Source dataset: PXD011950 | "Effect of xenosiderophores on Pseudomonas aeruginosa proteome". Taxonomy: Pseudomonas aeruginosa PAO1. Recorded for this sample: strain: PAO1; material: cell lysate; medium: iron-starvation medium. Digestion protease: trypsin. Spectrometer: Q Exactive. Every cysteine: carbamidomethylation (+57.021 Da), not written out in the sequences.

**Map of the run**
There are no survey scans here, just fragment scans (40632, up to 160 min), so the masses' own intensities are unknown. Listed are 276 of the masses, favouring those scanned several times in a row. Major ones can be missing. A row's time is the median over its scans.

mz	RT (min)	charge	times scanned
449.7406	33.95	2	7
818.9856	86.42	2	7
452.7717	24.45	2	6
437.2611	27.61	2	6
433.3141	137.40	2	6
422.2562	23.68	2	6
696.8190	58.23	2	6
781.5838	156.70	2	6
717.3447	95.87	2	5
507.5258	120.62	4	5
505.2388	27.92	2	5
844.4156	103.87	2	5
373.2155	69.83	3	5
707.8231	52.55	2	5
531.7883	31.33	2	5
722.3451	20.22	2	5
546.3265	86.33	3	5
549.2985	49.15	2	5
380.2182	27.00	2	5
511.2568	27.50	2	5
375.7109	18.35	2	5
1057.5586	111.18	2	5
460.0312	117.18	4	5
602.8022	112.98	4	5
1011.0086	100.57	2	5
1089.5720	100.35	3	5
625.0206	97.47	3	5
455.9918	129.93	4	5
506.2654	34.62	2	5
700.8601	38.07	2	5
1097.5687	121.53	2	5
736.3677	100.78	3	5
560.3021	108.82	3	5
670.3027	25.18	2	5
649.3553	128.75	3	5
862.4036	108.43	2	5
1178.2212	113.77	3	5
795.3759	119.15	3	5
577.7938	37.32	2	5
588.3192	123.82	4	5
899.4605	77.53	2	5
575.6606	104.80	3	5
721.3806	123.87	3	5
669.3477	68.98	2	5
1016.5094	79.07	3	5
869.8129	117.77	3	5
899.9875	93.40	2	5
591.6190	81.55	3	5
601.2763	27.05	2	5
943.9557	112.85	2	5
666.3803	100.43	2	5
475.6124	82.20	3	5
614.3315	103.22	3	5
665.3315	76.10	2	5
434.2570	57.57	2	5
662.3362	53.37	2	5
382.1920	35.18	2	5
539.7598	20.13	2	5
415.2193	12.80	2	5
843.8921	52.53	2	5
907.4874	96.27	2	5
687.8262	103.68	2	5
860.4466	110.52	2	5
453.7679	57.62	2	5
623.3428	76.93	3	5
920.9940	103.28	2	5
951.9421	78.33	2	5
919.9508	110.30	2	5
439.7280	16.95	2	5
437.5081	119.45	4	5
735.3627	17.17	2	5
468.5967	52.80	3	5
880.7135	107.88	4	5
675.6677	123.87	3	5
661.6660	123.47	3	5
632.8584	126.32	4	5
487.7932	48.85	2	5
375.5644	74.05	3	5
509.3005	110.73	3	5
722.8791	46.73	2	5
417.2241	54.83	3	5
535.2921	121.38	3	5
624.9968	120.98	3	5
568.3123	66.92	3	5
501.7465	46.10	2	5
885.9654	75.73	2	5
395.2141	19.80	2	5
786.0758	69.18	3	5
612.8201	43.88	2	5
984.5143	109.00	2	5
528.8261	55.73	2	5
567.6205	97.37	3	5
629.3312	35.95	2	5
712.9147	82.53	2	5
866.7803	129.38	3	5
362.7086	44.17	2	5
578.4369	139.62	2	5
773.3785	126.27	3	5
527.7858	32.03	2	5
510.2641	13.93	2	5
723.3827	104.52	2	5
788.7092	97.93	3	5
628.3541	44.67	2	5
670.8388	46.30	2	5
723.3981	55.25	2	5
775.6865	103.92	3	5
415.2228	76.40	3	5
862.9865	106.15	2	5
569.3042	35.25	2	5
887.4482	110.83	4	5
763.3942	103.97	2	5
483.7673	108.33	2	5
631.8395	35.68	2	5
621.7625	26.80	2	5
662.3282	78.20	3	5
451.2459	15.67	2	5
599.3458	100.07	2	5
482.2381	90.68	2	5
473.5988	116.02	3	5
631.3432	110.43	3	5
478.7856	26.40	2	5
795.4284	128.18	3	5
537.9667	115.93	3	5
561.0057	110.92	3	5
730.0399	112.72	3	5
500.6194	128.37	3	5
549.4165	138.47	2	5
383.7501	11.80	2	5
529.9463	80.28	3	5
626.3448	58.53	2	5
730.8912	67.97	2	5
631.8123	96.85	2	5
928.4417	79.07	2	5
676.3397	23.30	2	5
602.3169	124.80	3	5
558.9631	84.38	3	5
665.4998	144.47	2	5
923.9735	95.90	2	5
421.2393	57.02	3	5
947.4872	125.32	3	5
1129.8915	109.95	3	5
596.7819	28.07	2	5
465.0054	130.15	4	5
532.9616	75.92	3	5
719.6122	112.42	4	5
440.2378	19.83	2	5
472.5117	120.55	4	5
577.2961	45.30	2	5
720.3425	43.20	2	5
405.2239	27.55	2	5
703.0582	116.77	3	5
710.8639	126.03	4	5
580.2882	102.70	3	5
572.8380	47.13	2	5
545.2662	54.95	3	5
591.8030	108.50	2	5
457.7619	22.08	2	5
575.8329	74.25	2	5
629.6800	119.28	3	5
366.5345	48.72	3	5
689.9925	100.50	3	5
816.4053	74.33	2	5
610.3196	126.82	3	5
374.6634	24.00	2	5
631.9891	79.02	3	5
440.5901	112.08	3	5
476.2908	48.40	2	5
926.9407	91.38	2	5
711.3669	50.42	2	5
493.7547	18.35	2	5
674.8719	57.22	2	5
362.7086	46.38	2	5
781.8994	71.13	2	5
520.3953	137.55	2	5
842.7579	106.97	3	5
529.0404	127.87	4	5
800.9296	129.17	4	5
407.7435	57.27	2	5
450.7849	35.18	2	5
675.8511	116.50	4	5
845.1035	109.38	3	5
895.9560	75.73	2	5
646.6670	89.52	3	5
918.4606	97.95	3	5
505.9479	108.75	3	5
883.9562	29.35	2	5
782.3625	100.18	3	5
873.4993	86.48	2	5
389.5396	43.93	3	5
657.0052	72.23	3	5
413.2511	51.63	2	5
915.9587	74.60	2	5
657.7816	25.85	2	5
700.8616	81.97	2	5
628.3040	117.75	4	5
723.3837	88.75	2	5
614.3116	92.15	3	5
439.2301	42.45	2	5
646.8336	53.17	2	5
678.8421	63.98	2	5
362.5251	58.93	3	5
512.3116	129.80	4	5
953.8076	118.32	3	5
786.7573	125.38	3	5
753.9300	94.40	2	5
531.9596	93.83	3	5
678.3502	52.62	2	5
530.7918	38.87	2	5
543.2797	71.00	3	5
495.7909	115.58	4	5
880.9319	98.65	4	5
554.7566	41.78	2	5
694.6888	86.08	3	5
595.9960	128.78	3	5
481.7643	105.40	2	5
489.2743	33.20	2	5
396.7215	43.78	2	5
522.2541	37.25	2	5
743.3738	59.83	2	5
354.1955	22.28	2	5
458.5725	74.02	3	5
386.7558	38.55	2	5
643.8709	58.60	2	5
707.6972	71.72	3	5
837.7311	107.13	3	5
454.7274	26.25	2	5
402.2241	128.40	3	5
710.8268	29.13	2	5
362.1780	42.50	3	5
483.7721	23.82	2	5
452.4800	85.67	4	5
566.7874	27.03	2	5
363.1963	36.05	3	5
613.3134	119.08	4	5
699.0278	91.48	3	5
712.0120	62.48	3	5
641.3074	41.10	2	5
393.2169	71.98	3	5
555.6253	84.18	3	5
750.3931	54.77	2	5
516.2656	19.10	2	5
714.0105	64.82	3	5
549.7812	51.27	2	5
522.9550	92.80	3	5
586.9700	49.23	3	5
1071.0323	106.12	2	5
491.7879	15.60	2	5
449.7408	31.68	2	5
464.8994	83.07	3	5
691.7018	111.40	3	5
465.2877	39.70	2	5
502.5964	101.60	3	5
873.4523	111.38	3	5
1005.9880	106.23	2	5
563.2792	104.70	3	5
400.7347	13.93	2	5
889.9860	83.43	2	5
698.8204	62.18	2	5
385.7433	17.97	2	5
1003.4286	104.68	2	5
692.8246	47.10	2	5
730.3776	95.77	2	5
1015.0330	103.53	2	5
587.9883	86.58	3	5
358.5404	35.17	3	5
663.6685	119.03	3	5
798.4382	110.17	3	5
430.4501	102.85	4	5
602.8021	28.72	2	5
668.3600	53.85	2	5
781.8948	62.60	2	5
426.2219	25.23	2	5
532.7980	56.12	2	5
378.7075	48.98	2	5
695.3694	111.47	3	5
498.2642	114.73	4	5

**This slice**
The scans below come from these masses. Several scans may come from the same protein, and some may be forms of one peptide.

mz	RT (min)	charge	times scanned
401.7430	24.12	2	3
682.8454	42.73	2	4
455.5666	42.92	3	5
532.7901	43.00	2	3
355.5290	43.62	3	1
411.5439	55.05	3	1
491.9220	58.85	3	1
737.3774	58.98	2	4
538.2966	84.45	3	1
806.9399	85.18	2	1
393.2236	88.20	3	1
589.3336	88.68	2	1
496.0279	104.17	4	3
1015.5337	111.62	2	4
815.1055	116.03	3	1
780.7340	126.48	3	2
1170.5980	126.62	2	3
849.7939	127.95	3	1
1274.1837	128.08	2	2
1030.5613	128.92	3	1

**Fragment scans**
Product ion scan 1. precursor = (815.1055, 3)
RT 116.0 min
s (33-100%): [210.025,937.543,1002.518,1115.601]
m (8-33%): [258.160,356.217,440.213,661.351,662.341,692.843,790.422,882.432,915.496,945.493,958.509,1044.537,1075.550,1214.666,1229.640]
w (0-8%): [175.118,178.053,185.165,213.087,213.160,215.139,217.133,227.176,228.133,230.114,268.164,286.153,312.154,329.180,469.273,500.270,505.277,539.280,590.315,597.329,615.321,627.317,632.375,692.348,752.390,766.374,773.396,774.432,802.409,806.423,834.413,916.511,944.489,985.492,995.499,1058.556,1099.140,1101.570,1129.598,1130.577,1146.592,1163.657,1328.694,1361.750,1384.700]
Call: WVKQTFPDVQVIGGNIATAEAAK
How sure: 0.90
Marked peaks: 590.315 (y6) | 661.351 (y7 +A) | 774.432 (y8 +I) | 945.493 (y10 +GN) | 1115.601 (y12 +IG) | 1214.666 (y13 +V) | 286.153 (b2 +WV) | 790.422 (b6) | 1002.518 (b8 +PD) | 1101.570 (b9 +V) | 1229.640 (b10 +Q) | 615.321 (b10 2+) | 1328.694 (b11 +V) | 773.396 (b6-NH3) | 985.492 (b8-NH3) | 258.160 (a2) | 185.165 (int(VI-CO)) | 213.087 (int(PD)) | 213.160 (int(VI)) | 228.133 (int(VQ)) | 230.114 (int(QT)) | 312.154 (int(PDV)) | 440.213 (int(PDVQ)) | 505.277 (int(KQTF)) | 539.280 (int(PDVQV))

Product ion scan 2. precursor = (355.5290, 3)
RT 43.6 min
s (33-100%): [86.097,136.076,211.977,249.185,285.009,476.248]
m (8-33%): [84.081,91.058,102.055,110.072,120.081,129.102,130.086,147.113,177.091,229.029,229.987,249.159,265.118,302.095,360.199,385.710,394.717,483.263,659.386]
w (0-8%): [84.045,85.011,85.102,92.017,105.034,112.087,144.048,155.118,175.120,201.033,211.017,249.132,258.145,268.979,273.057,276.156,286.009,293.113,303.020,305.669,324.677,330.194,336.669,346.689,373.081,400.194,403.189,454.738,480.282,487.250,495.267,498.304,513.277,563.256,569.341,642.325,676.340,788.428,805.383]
Call: LYENRIEK
How sure: 0.99
Marked peaks: 147.113 (y1 +K) | 276.156 (y2 +E) | 659.386 (y5 +NRI) | 330.194 (y5 2+) | 788.428 (y6 +E) | 394.717 (y6 2+) | 476.248 (y7 2+ +Y) | 676.340 (b5) | 129.102 (y1-H2O) | 130.086 (y1-NH3) | 258.145 (y2-H2O) | 385.710 (y6-H2O 2+) | 249.159 (a2) | 265.118 (int(YE-CO)) | 293.113 (int(YE)) | 400.194 (int(ENR)) | 513.277 (int(ENRI)) | 563.256 (int(YENR)) | 84.045 (immonium E-H2O) | 84.081 (immonium K-NH3) | 86.097 (immonium L/I) | 102.055 (immonium E) | 112.087 (immonium R-NH3) | 136.076 (immonium Y)

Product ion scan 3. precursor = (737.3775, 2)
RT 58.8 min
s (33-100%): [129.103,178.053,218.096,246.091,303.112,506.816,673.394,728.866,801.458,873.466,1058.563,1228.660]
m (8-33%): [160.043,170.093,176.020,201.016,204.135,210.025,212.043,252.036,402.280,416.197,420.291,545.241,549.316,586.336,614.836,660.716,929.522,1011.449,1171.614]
Call: NMGIEQQAAEVRK
How sure: 0.99
Marked peaks: 402.280 (y3 +VRK) | 673.394 (y6 +AAE) | 801.458 (y7 +Q) | 929.522 (y8 +Q) | 1058.563 (y9 +E) | 586.336 (y10 2+ +I) | 1228.660 (y11 +G) | 614.836 (y11 2+) | 246.091 (b2 +NM) | 303.112 (b3 +G) | 416.197 (b4 +I) | 545.241 (b5 +E) | 129.103 (y1-H2O) | 218.096 (a2) | 728.866 (precursor-NH3 2+)

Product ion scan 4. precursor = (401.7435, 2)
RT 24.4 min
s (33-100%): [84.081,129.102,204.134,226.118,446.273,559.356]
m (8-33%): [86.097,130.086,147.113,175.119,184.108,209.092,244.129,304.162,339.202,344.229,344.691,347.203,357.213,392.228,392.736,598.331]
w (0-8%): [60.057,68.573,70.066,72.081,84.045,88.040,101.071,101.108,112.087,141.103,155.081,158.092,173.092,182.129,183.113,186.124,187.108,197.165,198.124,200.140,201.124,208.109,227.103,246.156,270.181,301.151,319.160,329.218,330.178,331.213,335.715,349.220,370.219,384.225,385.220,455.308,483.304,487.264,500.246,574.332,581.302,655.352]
Call: DKLVTAR
How sure: 0.99
Marked peaks: 175.119 (y1 +R) | 246.156 (y2 +A) | 347.203 (y3 +T) | 446.273 (y4 +V) | 559.356 (y5 +L) | 344.229 (y6 2+ +K) | 244.129 (b2 +DK) | 357.213 (b3 +L) | 158.092 (y1-NH3) | 330.178 (y3-NH3) | 335.715 (y6-NH3 2+) | 226.118 (b2-H2O) | 227.103 (b2-NH3) | 339.202 (b3-H2O) | 88.040 (a1) | 329.218 (a3) | 392.736 (precursor-H2O 2+) | 155.081 (int(TA-H2O)) | 173.092 (int(TA)) | 183.113 (int(VT-H2O)) | 201.124 (int(VT)) | 72.081 (immonium V) | 84.081 (immonium K-NH3) | 86.097 (immonium L/I) | 101.108 (immonium K) | 112.087 (immonium R-NH3)
Further peaks fit a co-eluting peptide: RVNIDGK, 2+, precursor 401.23. Ions: 147.113 (y1) | 204.134 (y2) | 319.160 (y3) | 370.219 (b3) | 483.304 (b4) | 598.331 (b5) | 655.352 (b6)

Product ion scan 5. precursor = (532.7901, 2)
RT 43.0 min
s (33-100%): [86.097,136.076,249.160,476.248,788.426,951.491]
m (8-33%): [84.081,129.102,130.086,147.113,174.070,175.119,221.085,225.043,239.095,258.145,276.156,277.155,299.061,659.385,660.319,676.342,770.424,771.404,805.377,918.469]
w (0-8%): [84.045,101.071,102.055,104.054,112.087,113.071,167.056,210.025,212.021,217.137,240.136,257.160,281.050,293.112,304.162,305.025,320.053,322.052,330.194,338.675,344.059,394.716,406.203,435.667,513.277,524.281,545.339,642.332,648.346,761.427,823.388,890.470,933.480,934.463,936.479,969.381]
The same neutral mass as scan 2, at another charge. Recurring here: that scan's b5, y1, y2, y5, y5 2+, y6, y6 2+ and y7 2+.
Call: LYENRIEK
How sure: 0.99
Marked peaks: 147.113 (y1 +K) | 276.156 (y2 +E) | 545.339 (y4 +RI) | 659.385 (y5 +N) | 330.194 (y5 2+) | 788.426 (y6 +E) | 394.716 (y6 2+) | 951.491 (y7 +Y) | 476.248 (y7 2+) | 277.155 (b2 +LY) | 676.342 (b5 +ENR) | 338.675 (b5 2+) | 918.469 (b7 +IE) | 129.102 (y1-H2O) | 130.086 (y1-NH3) | 258.145 (y2-H2O) | 933.480 (y7-H2O) | 934.463 (y7-NH3) | 249.160 (a2) | 648.346 (a5) | 890.470 (a7) | 524.281 (precursor-NH3 2+) | 293.112 (int(YE)) | 513.277 (int(ENRI)) | 84.045 (immonium E-H2O) | 84.081 (immonium K-NH3) | 86.097 (immonium L/I) | 102.055 (immonium E) | 112.087 (immonium R-NH3) | 136.076 (immonium Y)

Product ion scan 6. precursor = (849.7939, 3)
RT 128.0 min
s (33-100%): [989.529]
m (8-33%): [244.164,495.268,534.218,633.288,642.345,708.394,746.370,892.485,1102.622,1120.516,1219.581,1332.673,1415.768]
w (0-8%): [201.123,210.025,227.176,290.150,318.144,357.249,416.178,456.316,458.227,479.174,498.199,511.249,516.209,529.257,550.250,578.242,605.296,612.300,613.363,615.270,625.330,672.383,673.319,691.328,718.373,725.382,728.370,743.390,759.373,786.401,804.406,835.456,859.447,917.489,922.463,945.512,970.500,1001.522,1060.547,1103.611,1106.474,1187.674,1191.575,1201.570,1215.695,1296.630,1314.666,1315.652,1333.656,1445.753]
Call: ISQEALTFDDVLLIPGYSEVLPK
How sure: 0.99
Marked peaks: 244.164 (y2 +PK) | 357.249 (y3 +L) | 456.316 (y4 +V) | 672.383 (y6 +SE) | 835.456 (y7 +Y) | 892.485 (y8 +G) | 989.529 (y9 +P) | 495.268 (y9 2+) | 1102.622 (y10 +I) | 1215.695 (y11 +L) | 201.123 (b2 +IS) | 458.227 (b4 +QE) | 529.257 (b5 +A) | 642.345 (b6 +L) | 743.390 (b7 +T) | 1120.516 (b10 +FDD) | 1219.581 (b11 +V) | 1332.673 (b12 +L) | 1445.753 (b13 +L) | 511.249 (b5-H2O) | 725.382 (b7-H2O) | 1201.570 (b11-H2O) | 1314.666 (b12-H2O) | 1315.652 (b12-NH3) | 227.176 (int(LL)) | 318.144 (int(PGY)) | 416.178 (int(SQEA)) | 479.174 (int(TFDD)) | 534.218 (int(PGYSE)) | 633.288 (int(PGYSEV))

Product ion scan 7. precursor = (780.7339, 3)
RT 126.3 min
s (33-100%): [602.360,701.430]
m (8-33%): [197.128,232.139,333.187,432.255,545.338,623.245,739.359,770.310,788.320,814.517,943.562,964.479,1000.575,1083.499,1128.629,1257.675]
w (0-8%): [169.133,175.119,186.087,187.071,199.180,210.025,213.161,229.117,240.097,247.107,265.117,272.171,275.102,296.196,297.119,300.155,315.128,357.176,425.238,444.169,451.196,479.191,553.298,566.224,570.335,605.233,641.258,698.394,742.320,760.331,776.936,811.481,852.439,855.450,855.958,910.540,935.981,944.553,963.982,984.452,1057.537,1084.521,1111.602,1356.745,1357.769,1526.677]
Call: EYGFSGFPVVEQGELVGIVTGR
How sure: 0.99
Marked peaks: 175.119 (y1 +R) | 232.139 (y2 +G) | 333.187 (y3 +T) | 432.255 (y4 +V) | 545.338 (y5 +I) | 602.360 (y6 +G) | 701.430 (y7 +V) | 814.517 (y8 +L) | 943.562 (y9 +E) | 1000.575 (y10 +G) | 1128.629 (y11 +Q) | 1257.675 (y12 +E) | 1356.745 (y13 +V) | 776.936 (y15 2+ +PV) | 641.258 (b6) | 788.320 (b7 +F) | 984.452 (b9 +PV) | 1526.677 (b14) | 1111.602 (y11-NH3) | 275.102 (b2-H2O) | 479.191 (b4-H2O) | 566.224 (b5-H2O) | 623.245 (b6-H2O) | 770.310 (b7-H2O) | 265.117 (a2) | 760.331 (a7) | 169.133 (int(PV-CO)) | 186.087 (int(QG)) | 187.071 (int(GE)) | 197.128 (int(PV)) | 213.161 (int(LV)) | 229.117 (int(VE)) | 296.196 (int(PVV)) | 297.119 (int(EQG-H2O)) | 300.155 (int(GEL)) | 315.128 (int(EQG)) | 357.176 (int(VEQ)) | 425.238 (int(PVVE)) | 444.169 (int(EQGE)) | 553.298 (int(PVVEQ))

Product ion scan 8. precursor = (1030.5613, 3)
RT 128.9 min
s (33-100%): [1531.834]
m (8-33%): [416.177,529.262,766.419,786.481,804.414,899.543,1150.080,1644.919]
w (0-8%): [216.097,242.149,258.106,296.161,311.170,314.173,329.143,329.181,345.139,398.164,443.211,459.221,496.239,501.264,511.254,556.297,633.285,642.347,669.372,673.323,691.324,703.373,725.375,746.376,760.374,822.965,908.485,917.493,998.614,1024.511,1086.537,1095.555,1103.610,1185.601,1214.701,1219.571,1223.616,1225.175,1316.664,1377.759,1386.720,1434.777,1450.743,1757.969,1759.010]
Relative to scan 6, the neutral mass is about 542.30 Da heavier. Shared peaks include that scan's b5, b6 and b11. Moved by the same mass: scan 6's y2 to 786.481 (y7 here), y3 to 899.543 (y8 here), y4 to 998.614 (y9 here), y6 to 1214.701 (y11 here), y7 to 1377.759 (y12 here).
Call: ISQEALTFDDVLLIPGYSEVLPKDVSLK
How sure: 0.90
Marked peaks: 786.481 (y7) | 899.543 (y8 +L) | 998.614 (y9 +V) | 1214.701 (y11 +SE) | 1377.759 (y12 +Y) | 1434.777 (y13 +G) | 1531.834 (y14 +P) | 766.419 (y14 2+) | 1644.919 (y15 +I) | 822.965 (y15 2+) | 329.181 (b3 +ISQ) | 529.262 (b5 +EA) | 642.347 (b6 +L) | 1219.571 (b11) | 311.170 (b3-H2O) | 511.254 (b5-H2O) | 725.375 (b7-H2O) | 501.264 (a5) | 216.097 (int(SQ)) | 258.106 (int(QE)) | 296.161 (int(EAL-H2O)) | 314.173 (int(EAL)) | 329.143 (int(QEA)) | 345.139 (int(SQE)) | 416.177 (int(SQEA)) | 443.211 (int(DDVL)) | 633.285 (int(PGYSEV))

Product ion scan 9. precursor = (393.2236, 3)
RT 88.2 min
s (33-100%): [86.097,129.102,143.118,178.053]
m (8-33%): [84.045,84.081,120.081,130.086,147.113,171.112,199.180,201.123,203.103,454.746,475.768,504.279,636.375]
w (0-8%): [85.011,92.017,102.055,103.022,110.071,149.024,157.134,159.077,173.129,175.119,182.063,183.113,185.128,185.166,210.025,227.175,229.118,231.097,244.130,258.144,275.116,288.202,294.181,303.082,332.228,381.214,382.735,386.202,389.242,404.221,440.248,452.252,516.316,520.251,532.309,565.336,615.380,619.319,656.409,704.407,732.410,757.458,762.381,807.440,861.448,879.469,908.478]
Call: GLVTFRDIEK
How sure: 0.99
Marked peaks: 147.113 (y1 +K) | 389.242 (y3 +IE) | 807.440 (y6 +FRD) | 404.221 (y6 2+) | 908.478 (y7 +T) | 454.746 (y7 2+) | 504.279 (y8 2+ +V) | 171.112 (b2 +GL) | 129.102 (y1-H2O) | 130.086 (y1-NH3) | 258.144 (y2-H2O) | 143.118 (a2) | 173.129 (int(VT-CO)) | 183.113 (int(VT-H2O)) | 201.123 (int(VT)) | 229.118 (int(DI)) | 520.251 (int(TFRD)) | 84.045 (immonium E-H2O) | 84.081 (immonium K-NH3) | 86.097 (immonium L/I) | 102.055 (immonium E) | 120.081 (immonium F)
Further peaks fit a co-eluting peptide: LLADKAIASFK, 3+, precursor 392.90. Ions: 227.175 (b2) | 294.181 (y2) | 381.214 (y3) | 452.252 (y4) | 565.336 (y5) | 636.375 (y6)

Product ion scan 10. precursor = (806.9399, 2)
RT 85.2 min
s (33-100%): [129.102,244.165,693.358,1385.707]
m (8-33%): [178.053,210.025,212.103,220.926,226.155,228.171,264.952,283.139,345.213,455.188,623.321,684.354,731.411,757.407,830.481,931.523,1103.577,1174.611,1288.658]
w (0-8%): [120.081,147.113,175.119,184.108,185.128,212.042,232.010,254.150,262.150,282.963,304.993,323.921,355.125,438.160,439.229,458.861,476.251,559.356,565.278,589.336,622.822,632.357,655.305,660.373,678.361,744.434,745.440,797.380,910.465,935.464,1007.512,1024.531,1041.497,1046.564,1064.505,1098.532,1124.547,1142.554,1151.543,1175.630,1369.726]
Call: VKPNAGDTVAAIMTPK
How sure: 0.99
Marked peaks: 147.113 (y1 +K) | 244.165 (y2 +P) | 345.213 (y3 +T) | 476.251 (y4 +M) | 589.336 (y5 +I) | 660.373 (y6 +A) | 731.411 (y7 +A) | 830.481 (y8 +V) | 931.523 (y9 +T) | 1046.564 (y10 +D) | 1103.577 (y11 +G) | 1174.611 (y12 +A) | 1288.658 (y13 +N) | 1385.707 (y14 +P) | 693.358 (y14 2+) | 757.407 (y15 2+ +K) | 228.171 (b2 +VK) | 1024.531 (b11) | 1369.726 (b14 +IMT) | 129.102 (y1-H2O) | 226.155 (y2-H2O) | 684.354 (y14-H2O 2+) | 1007.512 (b11-NH3) | 184.108 (int(PN-CO)) | 185.128 (int(AI)) | 212.103 (int(PN)) | 283.139 (int(PNA)) | 455.188 (int(PNAGD))

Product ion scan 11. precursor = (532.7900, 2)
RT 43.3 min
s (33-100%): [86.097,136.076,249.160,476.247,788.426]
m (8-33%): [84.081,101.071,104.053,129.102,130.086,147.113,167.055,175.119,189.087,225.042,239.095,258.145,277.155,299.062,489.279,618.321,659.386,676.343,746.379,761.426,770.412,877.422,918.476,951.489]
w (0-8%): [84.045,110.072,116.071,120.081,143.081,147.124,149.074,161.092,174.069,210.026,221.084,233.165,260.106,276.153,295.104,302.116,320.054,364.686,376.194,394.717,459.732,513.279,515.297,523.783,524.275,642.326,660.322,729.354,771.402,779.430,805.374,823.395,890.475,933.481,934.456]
Same precursor as scan 5 and at about the same time. The peaks in common include scan 5's b7, y1, y2, y5, y6, y6 2+, y7 and y7 2+.
Call: LYENRIEK
How sure: 0.99
Marked peaks: 147.113 (y1 +K) | 276.153 (y2 +E) | 659.386 (y5 +NRI) | 788.426 (y6 +E) | 394.717 (y6 2+) | 951.489 (y7 +Y) | 476.247 (y7 2+) | 277.155 (b2 +LY) | 676.343 (b5 +ENR) | 918.476 (b7 +IE) | 459.732 (b7 2+) | 129.102 (y1-H2O) | 130.086 (y1-NH3) | 258.145 (y2-H2O) | 770.412 (y6-H2O) | 933.481 (y7-H2O) | 934.456 (y7-NH3) | 249.160 (a2) | 890.475 (a7) | 523.783 (precursor-H2O 2+) | 524.275 (precursor-NH3 2+) | 513.279 (int(ENRI)) | 84.045 (immonium E-H2O) | 84.081 (immonium K-NH3) | 86.097 (immonium L/I) | 136.076 (immonium Y)
Further peaks fit a co-eluting peptide: STMQELNSR, 2+, precursor 533.25. Ions: 175.119 (y1) | 189.087 (b2) | 376.194 (y3) | 489.279 (y4) | 618.321 (y5) | 746.379 (y6) | 877.422 (y7)

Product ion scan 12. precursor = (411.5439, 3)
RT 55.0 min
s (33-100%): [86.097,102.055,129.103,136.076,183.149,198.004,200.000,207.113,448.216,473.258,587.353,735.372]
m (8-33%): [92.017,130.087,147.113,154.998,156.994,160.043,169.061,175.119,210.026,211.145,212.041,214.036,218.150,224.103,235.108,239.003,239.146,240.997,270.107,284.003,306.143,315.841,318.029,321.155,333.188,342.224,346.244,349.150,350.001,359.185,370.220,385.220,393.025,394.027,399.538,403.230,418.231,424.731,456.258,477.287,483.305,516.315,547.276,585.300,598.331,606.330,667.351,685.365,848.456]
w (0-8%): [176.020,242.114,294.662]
Call: EGTPLEEMKAK
How sure: 0.99
Marked peaks: 147.113 (y1 +K) | 218.150 (y2 +A) | 346.244 (y3 +K) | 477.287 (y4 +M) | 239.146 (y4 2+) | 606.330 (y5 +E) | 735.372 (y6 +E) | 848.456 (y7 +L) | 424.731 (y7 2+) | 473.258 (y8 2+ +P) | 315.841 (y8 3+) | 129.103 (y1-H2O) | 130.087 (y1-NH3) | 294.662 (y5-H2O 2+) | 359.185 (y6-H2O 2+) | 169.061 (b2-H2O) | 270.107 (b3-H2O) | 102.055 (a1) | 86.097 (immonium L/I)
Further peaks fit a co-eluting peptide: RGGVIDSVDASR, 3+, precursor 411.22. Ions: 175.119 (y1) | 333.188 (y3) | 370.220 (b4) | 448.216 (y4) | 483.305 (b5) | 598.331 (b6) | 685.365 (b7)

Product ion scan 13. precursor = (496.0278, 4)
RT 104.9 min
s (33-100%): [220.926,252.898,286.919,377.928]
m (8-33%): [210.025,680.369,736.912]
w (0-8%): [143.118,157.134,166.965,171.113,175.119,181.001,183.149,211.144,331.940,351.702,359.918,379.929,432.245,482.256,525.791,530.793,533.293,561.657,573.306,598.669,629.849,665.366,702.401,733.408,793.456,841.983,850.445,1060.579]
Call: KHETAIVRDPVTVTPSTK selected as M+2
How sure: 0.85
Marked peaks: 432.245 (y4) | 533.293 (y5 +T) | 733.408 (y7 +TV) | 680.369 (b6) | 525.791 (b9 2+ +VRD) | 665.366 (b12-H2O 2+)

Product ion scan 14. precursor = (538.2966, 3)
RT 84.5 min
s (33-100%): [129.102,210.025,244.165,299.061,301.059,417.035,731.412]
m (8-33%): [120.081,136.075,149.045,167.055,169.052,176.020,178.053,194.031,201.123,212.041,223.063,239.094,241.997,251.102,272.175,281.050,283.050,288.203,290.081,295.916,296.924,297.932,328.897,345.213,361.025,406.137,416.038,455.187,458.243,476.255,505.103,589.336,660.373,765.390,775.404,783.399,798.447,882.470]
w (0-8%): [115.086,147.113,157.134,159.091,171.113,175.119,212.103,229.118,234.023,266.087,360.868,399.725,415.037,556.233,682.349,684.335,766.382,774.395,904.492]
Same neutral mass as scan 10, in a different charge state. Recurring here: scan 10's y1, y2, y3, y4, y5, y6 and y7.
Call: VKPNAGDTVAAIMTPK
How sure: 0.99
Marked peaks: 147.113 (y1 +K) | 244.165 (y2 +P) | 345.213 (y3 +T) | 476.255 (y4 +M) | 589.336 (y5 +I) | 660.373 (y6 +A) | 731.412 (y7 +A) | 682.349 (b7) | 783.399 (b8 +T) | 882.470 (b9 +V) | 129.102 (y1-H2O) | 458.243 (y4-H2O) | 765.390 (b8-H2O) | 766.382 (b8-NH3) | 455.187 (int(PNAGD)) | 556.233 (int(PNAGDT))

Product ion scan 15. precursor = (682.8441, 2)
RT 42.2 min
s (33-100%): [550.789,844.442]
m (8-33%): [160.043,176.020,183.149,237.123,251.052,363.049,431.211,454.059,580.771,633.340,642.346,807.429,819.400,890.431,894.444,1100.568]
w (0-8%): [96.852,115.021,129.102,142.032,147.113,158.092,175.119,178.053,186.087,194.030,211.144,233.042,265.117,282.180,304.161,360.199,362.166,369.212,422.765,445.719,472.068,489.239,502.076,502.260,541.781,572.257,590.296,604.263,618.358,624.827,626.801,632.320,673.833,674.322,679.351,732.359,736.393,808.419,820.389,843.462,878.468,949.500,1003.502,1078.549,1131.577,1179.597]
Call: TYPLASKDEQGR
How sure: 0.99
Marked peaks: 175.119 (y1 +R) | 360.199 (y3 +QG) | 489.239 (y4 +E) | 604.263 (y5 +D) | 732.359 (y6 +K) | 819.400 (y7 +S) | 890.431 (y8 +A) | 445.719 (y8 2+) | 1003.502 (y9 +L) | 502.260 (y9 2+) | 1100.568 (y10 +P) | 550.789 (y10 2+) | 632.320 (y11 2+ +Y) | 265.117 (b2 +TY) | 362.166 (b3 +P) | 158.092 (y1-NH3) | 541.781 (y10-H2O 2+) | 237.123 (a2) | 673.833 (precursor-H2O 2+) | 674.322 (precursor-NH3 2+) | 183.149 (int(PL-CO)) | 211.144 (int(PL)) | 282.180 (int(PLA)) | 369.212 (int(PLAS))
Further peaks fit a co-eluting peptide: NATEAAAGKGEAFK, 2+, precursor 682.84. Ions: 147.113 (y1) | 186.087 (b2) | 736.393 (y7) | 807.429 (y8) | 878.468 (y9) | 1078.549 (y11) | 1179.597 (y12)

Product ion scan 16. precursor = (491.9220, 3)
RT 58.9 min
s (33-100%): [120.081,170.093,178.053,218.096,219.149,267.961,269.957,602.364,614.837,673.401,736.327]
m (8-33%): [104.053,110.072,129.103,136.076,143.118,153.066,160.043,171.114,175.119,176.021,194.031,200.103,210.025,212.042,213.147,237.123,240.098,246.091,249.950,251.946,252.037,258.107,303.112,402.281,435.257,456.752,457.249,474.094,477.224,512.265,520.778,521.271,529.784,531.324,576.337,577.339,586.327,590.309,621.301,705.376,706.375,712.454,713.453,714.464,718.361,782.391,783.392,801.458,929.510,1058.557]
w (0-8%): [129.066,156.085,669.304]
Same neutral mass as scan 3, at another charge and at about the same time. Recurring here: that scan's b3, y3, y6, y7, y8, y9, y10 2+ and y11 2+.
Call: NMGIEQQAAEVRK
How sure: 0.99
Marked peaks: 402.281 (y3 +VRK) | 531.324 (y4 +E) | 602.364 (y5 +A) | 673.401 (y6 +A) | 801.458 (y7 +Q) | 929.510 (y8 +Q) | 1058.557 (y9 +E) | 529.784 (y9 2+) | 586.327 (y10 2+ +I) | 614.837 (y11 2+ +G) | 246.091 (b2 +NM) | 303.112 (b3 +G) | 129.103 (y1-H2O) | 456.752 (y8-NH3 2+) | 520.778 (y9-H2O 2+) | 521.271 (y9-NH3 2+) | 218.096 (a2) | 104.053 (immonium M) | 457.249 (y8-NH3 2+ iso1)

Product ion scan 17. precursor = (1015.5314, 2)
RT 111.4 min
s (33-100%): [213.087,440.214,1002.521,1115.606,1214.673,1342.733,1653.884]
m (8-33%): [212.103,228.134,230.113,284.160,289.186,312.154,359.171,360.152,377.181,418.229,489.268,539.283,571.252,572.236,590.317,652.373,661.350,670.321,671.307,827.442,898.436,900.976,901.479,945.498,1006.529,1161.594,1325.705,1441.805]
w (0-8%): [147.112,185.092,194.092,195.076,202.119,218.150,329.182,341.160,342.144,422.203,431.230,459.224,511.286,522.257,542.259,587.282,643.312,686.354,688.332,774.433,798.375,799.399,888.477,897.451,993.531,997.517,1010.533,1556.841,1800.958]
Against scan 1, the neutral mass is about 413.25 Da lighter. Recurring here: that scan's y6, y7, y8, y10, y12 and y13. Moved by the same mass: that scan's b6 to 377.181 (b3 here), b9 to 688.332 (b6 here).
Call: QTFPDVQVIGGNIATAEAAK
How sure: 0.99
Marked peaks: 147.112 (y1 +K) | 218.150 (y2 +A) | 289.186 (y3 +A) | 418.229 (y4 +E) | 489.268 (y5 +A) | 590.317 (y6 +T) | 661.350 (y7 +A) | 774.433 (y8 +I) | 888.477 (y9 +N) | 945.498 (y10 +G) | 1002.521 (y11 +G) | 1115.606 (y12 +I) | 1214.673 (y13 +V) | 1342.733 (y14 +Q) | 1441.805 (y15 +V) | 1556.841 (y16 +D) | 1653.884 (y17 +P) | 827.442 (y17 2+) | 1800.958 (y18 +F) | 900.976 (y18 2+) | 230.113 (b2 +QT) | 377.181 (b3 +F) | 688.332 (b6 +PDV) | 1325.705 (y14-NH3) | 212.103 (b2-H2O) | 213.087 (b2-NH3) | 359.171 (b3-H2O) | 360.152 (b3-NH3) | 571.252 (b5-H2O) | 572.236 (b5-NH3) | 670.321 (b6-H2O) | 671.307 (b6-NH3) | 798.375 (b7-H2O) | 897.451 (b8-H2O) | 898.436 (b8-NH3) | 1010.533 (b9-H2O) | 202.119 (a2) | 1006.529 (precursor-H2O 2+) | 228.134 (int(VQ)) | 312.154 (int(PDV)) | 440.214 (int(PDVQ)) | 459.224 (int(FPDV)) | 539.283 (int(PDVQV)) | 901.479 (y18 2+ iso1)

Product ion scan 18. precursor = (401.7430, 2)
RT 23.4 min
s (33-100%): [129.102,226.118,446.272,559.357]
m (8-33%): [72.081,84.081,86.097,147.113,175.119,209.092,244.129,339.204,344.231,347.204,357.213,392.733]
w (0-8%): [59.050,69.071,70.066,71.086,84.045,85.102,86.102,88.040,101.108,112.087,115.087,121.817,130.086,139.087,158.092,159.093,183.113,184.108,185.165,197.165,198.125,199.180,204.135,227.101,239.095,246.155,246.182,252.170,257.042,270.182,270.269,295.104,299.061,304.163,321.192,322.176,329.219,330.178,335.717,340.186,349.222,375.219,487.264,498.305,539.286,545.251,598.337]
The same precursor as scan 4. The peaks in common include scan 4's b2, b3, y1, y2, y3, y4, y5 and y6 2+.
Call: DKLVTAR
How sure: 0.99
Marked peaks: 175.119 (y1 +R) | 246.155 (y2 +A) | 347.204 (y3 +T) | 446.272 (y4 +V) | 559.357 (y5 +L) | 344.231 (y6 2+ +K) | 244.129 (b2 +DK) | 357.213 (b3 +L) | 158.092 (y1-NH3) | 330.178 (y3-NH3) | 335.717 (y6-NH3 2+) | 226.118 (b2-H2O) | 227.101 (b2-NH3) | 339.204 (b3-H2O) | 340.186 (b3-NH3) | 88.040 (a1) | 329.219 (a3) | 392.733 (precursor-H2O 2+) | 72.081 (immonium V) | 84.081 (immonium K-NH3) | 86.097 (immonium L/I) | 101.108 (immonium K) | 112.087 (immonium R-NH3)

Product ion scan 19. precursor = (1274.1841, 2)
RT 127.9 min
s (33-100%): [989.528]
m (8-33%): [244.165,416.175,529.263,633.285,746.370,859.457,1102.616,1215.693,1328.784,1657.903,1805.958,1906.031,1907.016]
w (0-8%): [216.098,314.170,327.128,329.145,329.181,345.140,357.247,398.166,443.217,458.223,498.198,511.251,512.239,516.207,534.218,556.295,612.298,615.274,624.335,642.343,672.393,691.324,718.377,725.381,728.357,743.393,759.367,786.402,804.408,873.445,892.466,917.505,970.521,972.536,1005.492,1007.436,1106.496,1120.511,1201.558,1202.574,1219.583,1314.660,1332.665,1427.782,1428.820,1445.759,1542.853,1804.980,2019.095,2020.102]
The same neutral mass as scan 6, in a different charge state and at about the same time. Shared peaks include that scan's b13, y2, y3, y6, y8, y9, y10 and y11.
Call: ISQEALTFDDVLLIPGYSEVLPK
How sure: 0.99
Marked peaks: 244.165 (y2 +PK) | 357.247 (y3 +L) | 672.393 (y6 +SEV) | 892.466 (y8 +GY) | 989.528 (y9 +P) | 1102.616 (y10 +I) | 1215.693 (y11 +L) | 1328.784 (y12 +L) | 1542.853 (y14 +DV) | 1657.903 (y15 +D) | 1804.980 (y16 +F) | 1906.031 (y17 +T) | 2019.095 (y18 +L) | 329.181 (b3 +ISQ) | 458.223 (b4 +E) | 529.263 (b5 +A) | 642.343 (b6 +L) | 743.393 (b7 +T) | 1005.492 (b9 +FD) | 1120.511 (b10 +D) | 1219.583 (b11 +V) | 1332.665 (b12 +L) | 1445.759 (b13 +L) | 511.251 (b5-H2O) | 512.239 (b5-NH3) | 624.335 (b6-H2O) | 725.381 (b7-H2O) | 873.445 (b8-NH3) | 1201.558 (b11-H2O) | 1314.660 (b12-H2O) | 216.098 (int(SQ)) | 314.170 (int(EAL)) | 327.128 (int(SQE-H2O)) | 329.145 (int(QEA)) | 345.140 (int(SQE)) | 416.175 (int(SQEA)) | 534.218 (int(PGYSE)) | 633.285 (int(PGYSEV))

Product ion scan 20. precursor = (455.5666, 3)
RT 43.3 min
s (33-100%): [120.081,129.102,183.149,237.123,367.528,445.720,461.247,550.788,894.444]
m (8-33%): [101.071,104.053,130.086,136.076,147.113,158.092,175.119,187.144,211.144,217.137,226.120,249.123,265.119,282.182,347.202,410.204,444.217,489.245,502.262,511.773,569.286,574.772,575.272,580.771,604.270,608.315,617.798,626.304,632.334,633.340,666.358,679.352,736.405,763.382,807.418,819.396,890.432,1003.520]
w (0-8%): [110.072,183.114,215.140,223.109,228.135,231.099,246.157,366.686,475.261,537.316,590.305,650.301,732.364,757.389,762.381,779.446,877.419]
The same neutral mass as scan 15, in a different charge state. The peaks in common include scan 15's y5, y6, y7, y8, y8 2+, y9, y9 2+ and y10 2+.
Call: TYPLASKDEQGR
How sure: 0.98
Marked peaks: 175.119 (y1 +R) | 489.245 (y4 +EQG) | 604.270 (y5 +D) | 732.364 (y6 +K) | 366.686 (y6 2+) | 819.396 (y7 +S) | 410.204 (y7 2+) | 890.432 (y8 +A) | 445.720 (y8 2+) | 1003.520 (y9 +L) | 502.262 (y9 2+) | 550.788 (y10 2+ +P) | 367.528 (y10 3+) | 265.119 (b2 +TY) | 475.261 (b4 +PL) | 158.092 (y1-NH3) | 237.123 (a2) | 282.182 (int(PLA)) | 101.071 (immonium Q) | 136.076 (immonium Y)

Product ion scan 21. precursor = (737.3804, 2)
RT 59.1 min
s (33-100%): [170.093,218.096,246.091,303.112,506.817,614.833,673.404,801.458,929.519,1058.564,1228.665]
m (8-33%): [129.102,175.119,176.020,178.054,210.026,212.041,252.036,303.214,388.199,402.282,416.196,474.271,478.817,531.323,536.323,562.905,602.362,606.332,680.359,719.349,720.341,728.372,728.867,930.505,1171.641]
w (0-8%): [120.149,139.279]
The same neutral mass as scan 16, at another charge and at about the same time. Shared peaks include scan 16's y3, y4, y5, y6, y7, y8, y9 and y11 2+.
Call: NMGIEQQAAEVRK
How sure: 0.99
Marked peaks: 303.214 (y2 +RK) | 402.282 (y3 +V) | 531.323 (y4 +E) | 602.362 (y5 +A) | 673.404 (y6 +A) | 801.458 (y7 +Q) | 929.519 (y8 +Q) | 1058.564 (y9 +E) | 1171.641 (y10 +I) | 1228.665 (y11 +G) | 614.833 (y11 2+) | 680.359 (y12 2+ +M) | 246.091 (b2 +NM) | 303.112 (b3 +G) | 416.196 (b4 +I) | 129.102 (y1-H2O) | 218.096 (a2) | 388.199 (a4) | 728.372 (precursor-H2O 2+) | 728.867 (precursor-NH3 2+)

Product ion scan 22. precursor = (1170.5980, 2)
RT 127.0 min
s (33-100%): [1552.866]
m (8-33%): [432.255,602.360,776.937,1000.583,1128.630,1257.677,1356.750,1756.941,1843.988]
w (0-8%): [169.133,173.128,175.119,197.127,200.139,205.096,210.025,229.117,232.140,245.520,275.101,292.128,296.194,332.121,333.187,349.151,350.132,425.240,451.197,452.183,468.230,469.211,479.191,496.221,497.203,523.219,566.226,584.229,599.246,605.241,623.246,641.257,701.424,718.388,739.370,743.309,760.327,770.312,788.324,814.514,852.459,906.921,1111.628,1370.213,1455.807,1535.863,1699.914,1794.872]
Same neutral mass as scan 7, at another charge. Recurring here: that scan's y6, y7, y8, y10, y11, y12, y13 and y15 2+.
Call: EYGFSGFPVVEQGELVGIVTGR
How sure: 0.99
Marked peaks: 175.119 (y1 +R) | 232.140 (y2 +G) | 333.187 (y3 +T) | 432.255 (y4 +V) | 602.360 (y6 +GI) | 701.424 (y7 +V) | 814.514 (y8 +L) | 1000.583 (y10 +GE) | 1128.630 (y11 +Q) | 1257.677 (y12 +E) | 1356.750 (y13 +V) | 1455.807 (y14 +V) | 1552.866 (y15 +P) | 776.937 (y15 2+) | 1699.914 (y16 +F) | 1756.941 (y17 +G) | 1843.988 (y18 +S) | 350.132 (b3 +EYG) | 497.203 (b4 +F) | 584.229 (b5 +S) | 641.257 (b6 +G) | 788.324 (b7 +F) | 275.101 (b2-H2O) | 332.121 (b3-H2O) | 479.191 (b4-H2O) | 566.226 (b5-H2O) | 623.246 (b6-H2O) | 770.312 (b7-H2O) | 469.211 (a4) | 760.327 (a7) | 169.133 (int(PV-CO)) | 197.127 (int(PV)) | 205.096 (int(GF)) | 229.117 (int(VE)) | 292.128 (int(GFS)) | 296.194 (int(PVV)) | 349.151 (int(GFSG)) | 425.240 (int(PVVE))

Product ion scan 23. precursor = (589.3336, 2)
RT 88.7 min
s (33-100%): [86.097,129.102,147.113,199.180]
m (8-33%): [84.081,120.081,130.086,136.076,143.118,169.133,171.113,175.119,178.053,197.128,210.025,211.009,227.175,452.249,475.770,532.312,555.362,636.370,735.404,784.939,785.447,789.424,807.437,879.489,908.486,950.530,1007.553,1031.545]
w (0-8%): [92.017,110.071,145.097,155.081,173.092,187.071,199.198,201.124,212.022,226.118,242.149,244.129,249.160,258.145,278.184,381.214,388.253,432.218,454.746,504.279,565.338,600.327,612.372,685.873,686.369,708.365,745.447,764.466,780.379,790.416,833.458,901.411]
The same neutral mass as scan 9, at another charge and at about the same time. Recurring here: that scan's b2, y1, y6, y7, y7 2+ and y8 2+.
Call: GLVTFRDIEK
How sure: 0.99
Marked peaks: 147.113 (y1 +K) | 807.437 (y6) | 908.486 (y7 +T) | 454.746 (y7 2+) | 1007.553 (y8 +V) | 504.279 (y8 2+) | 171.113 (b2 +GL) | 789.424 (b7) | 1031.545 (b9 +IE) | 129.102 (y1-H2O) | 130.086 (y1-NH3) | 258.145 (y2-H2O) | 790.416 (y6-NH3) | 143.118 (a2) | 84.081 (immonium K-NH3) | 86.097 (immonium L/I) | 120.081 (immonium F)
Further peaks fit a co-eluting peptide: LLADKAIASFK, 2+, precursor 588.85. Ions: 227.175 (b2) | 381.214 (y3) | 452.249 (y4) | 565.338 (y5) | 612.372 (b6) | 636.370 (y6) | 764.466 (y7) | 879.489 (y8) | 950.530 (y9)

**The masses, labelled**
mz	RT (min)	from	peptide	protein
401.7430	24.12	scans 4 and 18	DKLVTAR	guaB
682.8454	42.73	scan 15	TYPLASKDEQGR	guaB
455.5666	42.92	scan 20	TYPLASKDEQGR	guaB
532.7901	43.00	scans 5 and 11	LYENRIEK	guaB
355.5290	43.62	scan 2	LYENRIEK	guaB
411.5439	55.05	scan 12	EGTPLEEMKAK	guaB
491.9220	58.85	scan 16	NMGIEQQAAEVRK	guaB
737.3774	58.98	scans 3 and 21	NMGIEQQAAEVRK	guaB
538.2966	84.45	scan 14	VKPNAGDTVAAIMTPK	guaB
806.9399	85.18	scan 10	VKPNAGDTVAAIMTPK	guaB
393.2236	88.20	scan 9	GLVTFRDIEK	guaB
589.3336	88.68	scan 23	GLVTFRDIEK	guaB
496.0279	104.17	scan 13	KHETAIVRDPVTVTPSTK selected as M+2	guaB
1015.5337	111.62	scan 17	QTFPDVQVIGGNIATAEAAK	guaB
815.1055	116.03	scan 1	WVKQTFPDVQVIGGNIATAEAAK	guaB
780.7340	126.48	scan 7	EYGFSGFPVVEQGELVGIVTGR	guaB
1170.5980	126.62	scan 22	EYGFSGFPVVEQGELVGIVTGR	guaB
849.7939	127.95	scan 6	ISQEALTFDDVLLIPGYSEVLPK	guaB
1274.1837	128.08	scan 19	ISQEALTFDDVLLIPGYSEVLPK	guaB
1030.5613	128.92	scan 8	ISQEALTFDDVLLIPGYSEVLPKDVSLK	guaB

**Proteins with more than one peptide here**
- Scans 1, 2, 3, 4, 5, 6, 7, 8, 9, 10, 11, 12, 13, 14, 15, 16, 17, 18, 19, 20, 21, 22 and 23: 13 peptides of Inosine-5'-monophosphate dehydrogenase (guaB, Q9HXM5). These scans cover residues 4-31, 73-85, 88-105, 115-136, 140-181, 193-202, 205-216 and 262-284 of its 489 residues.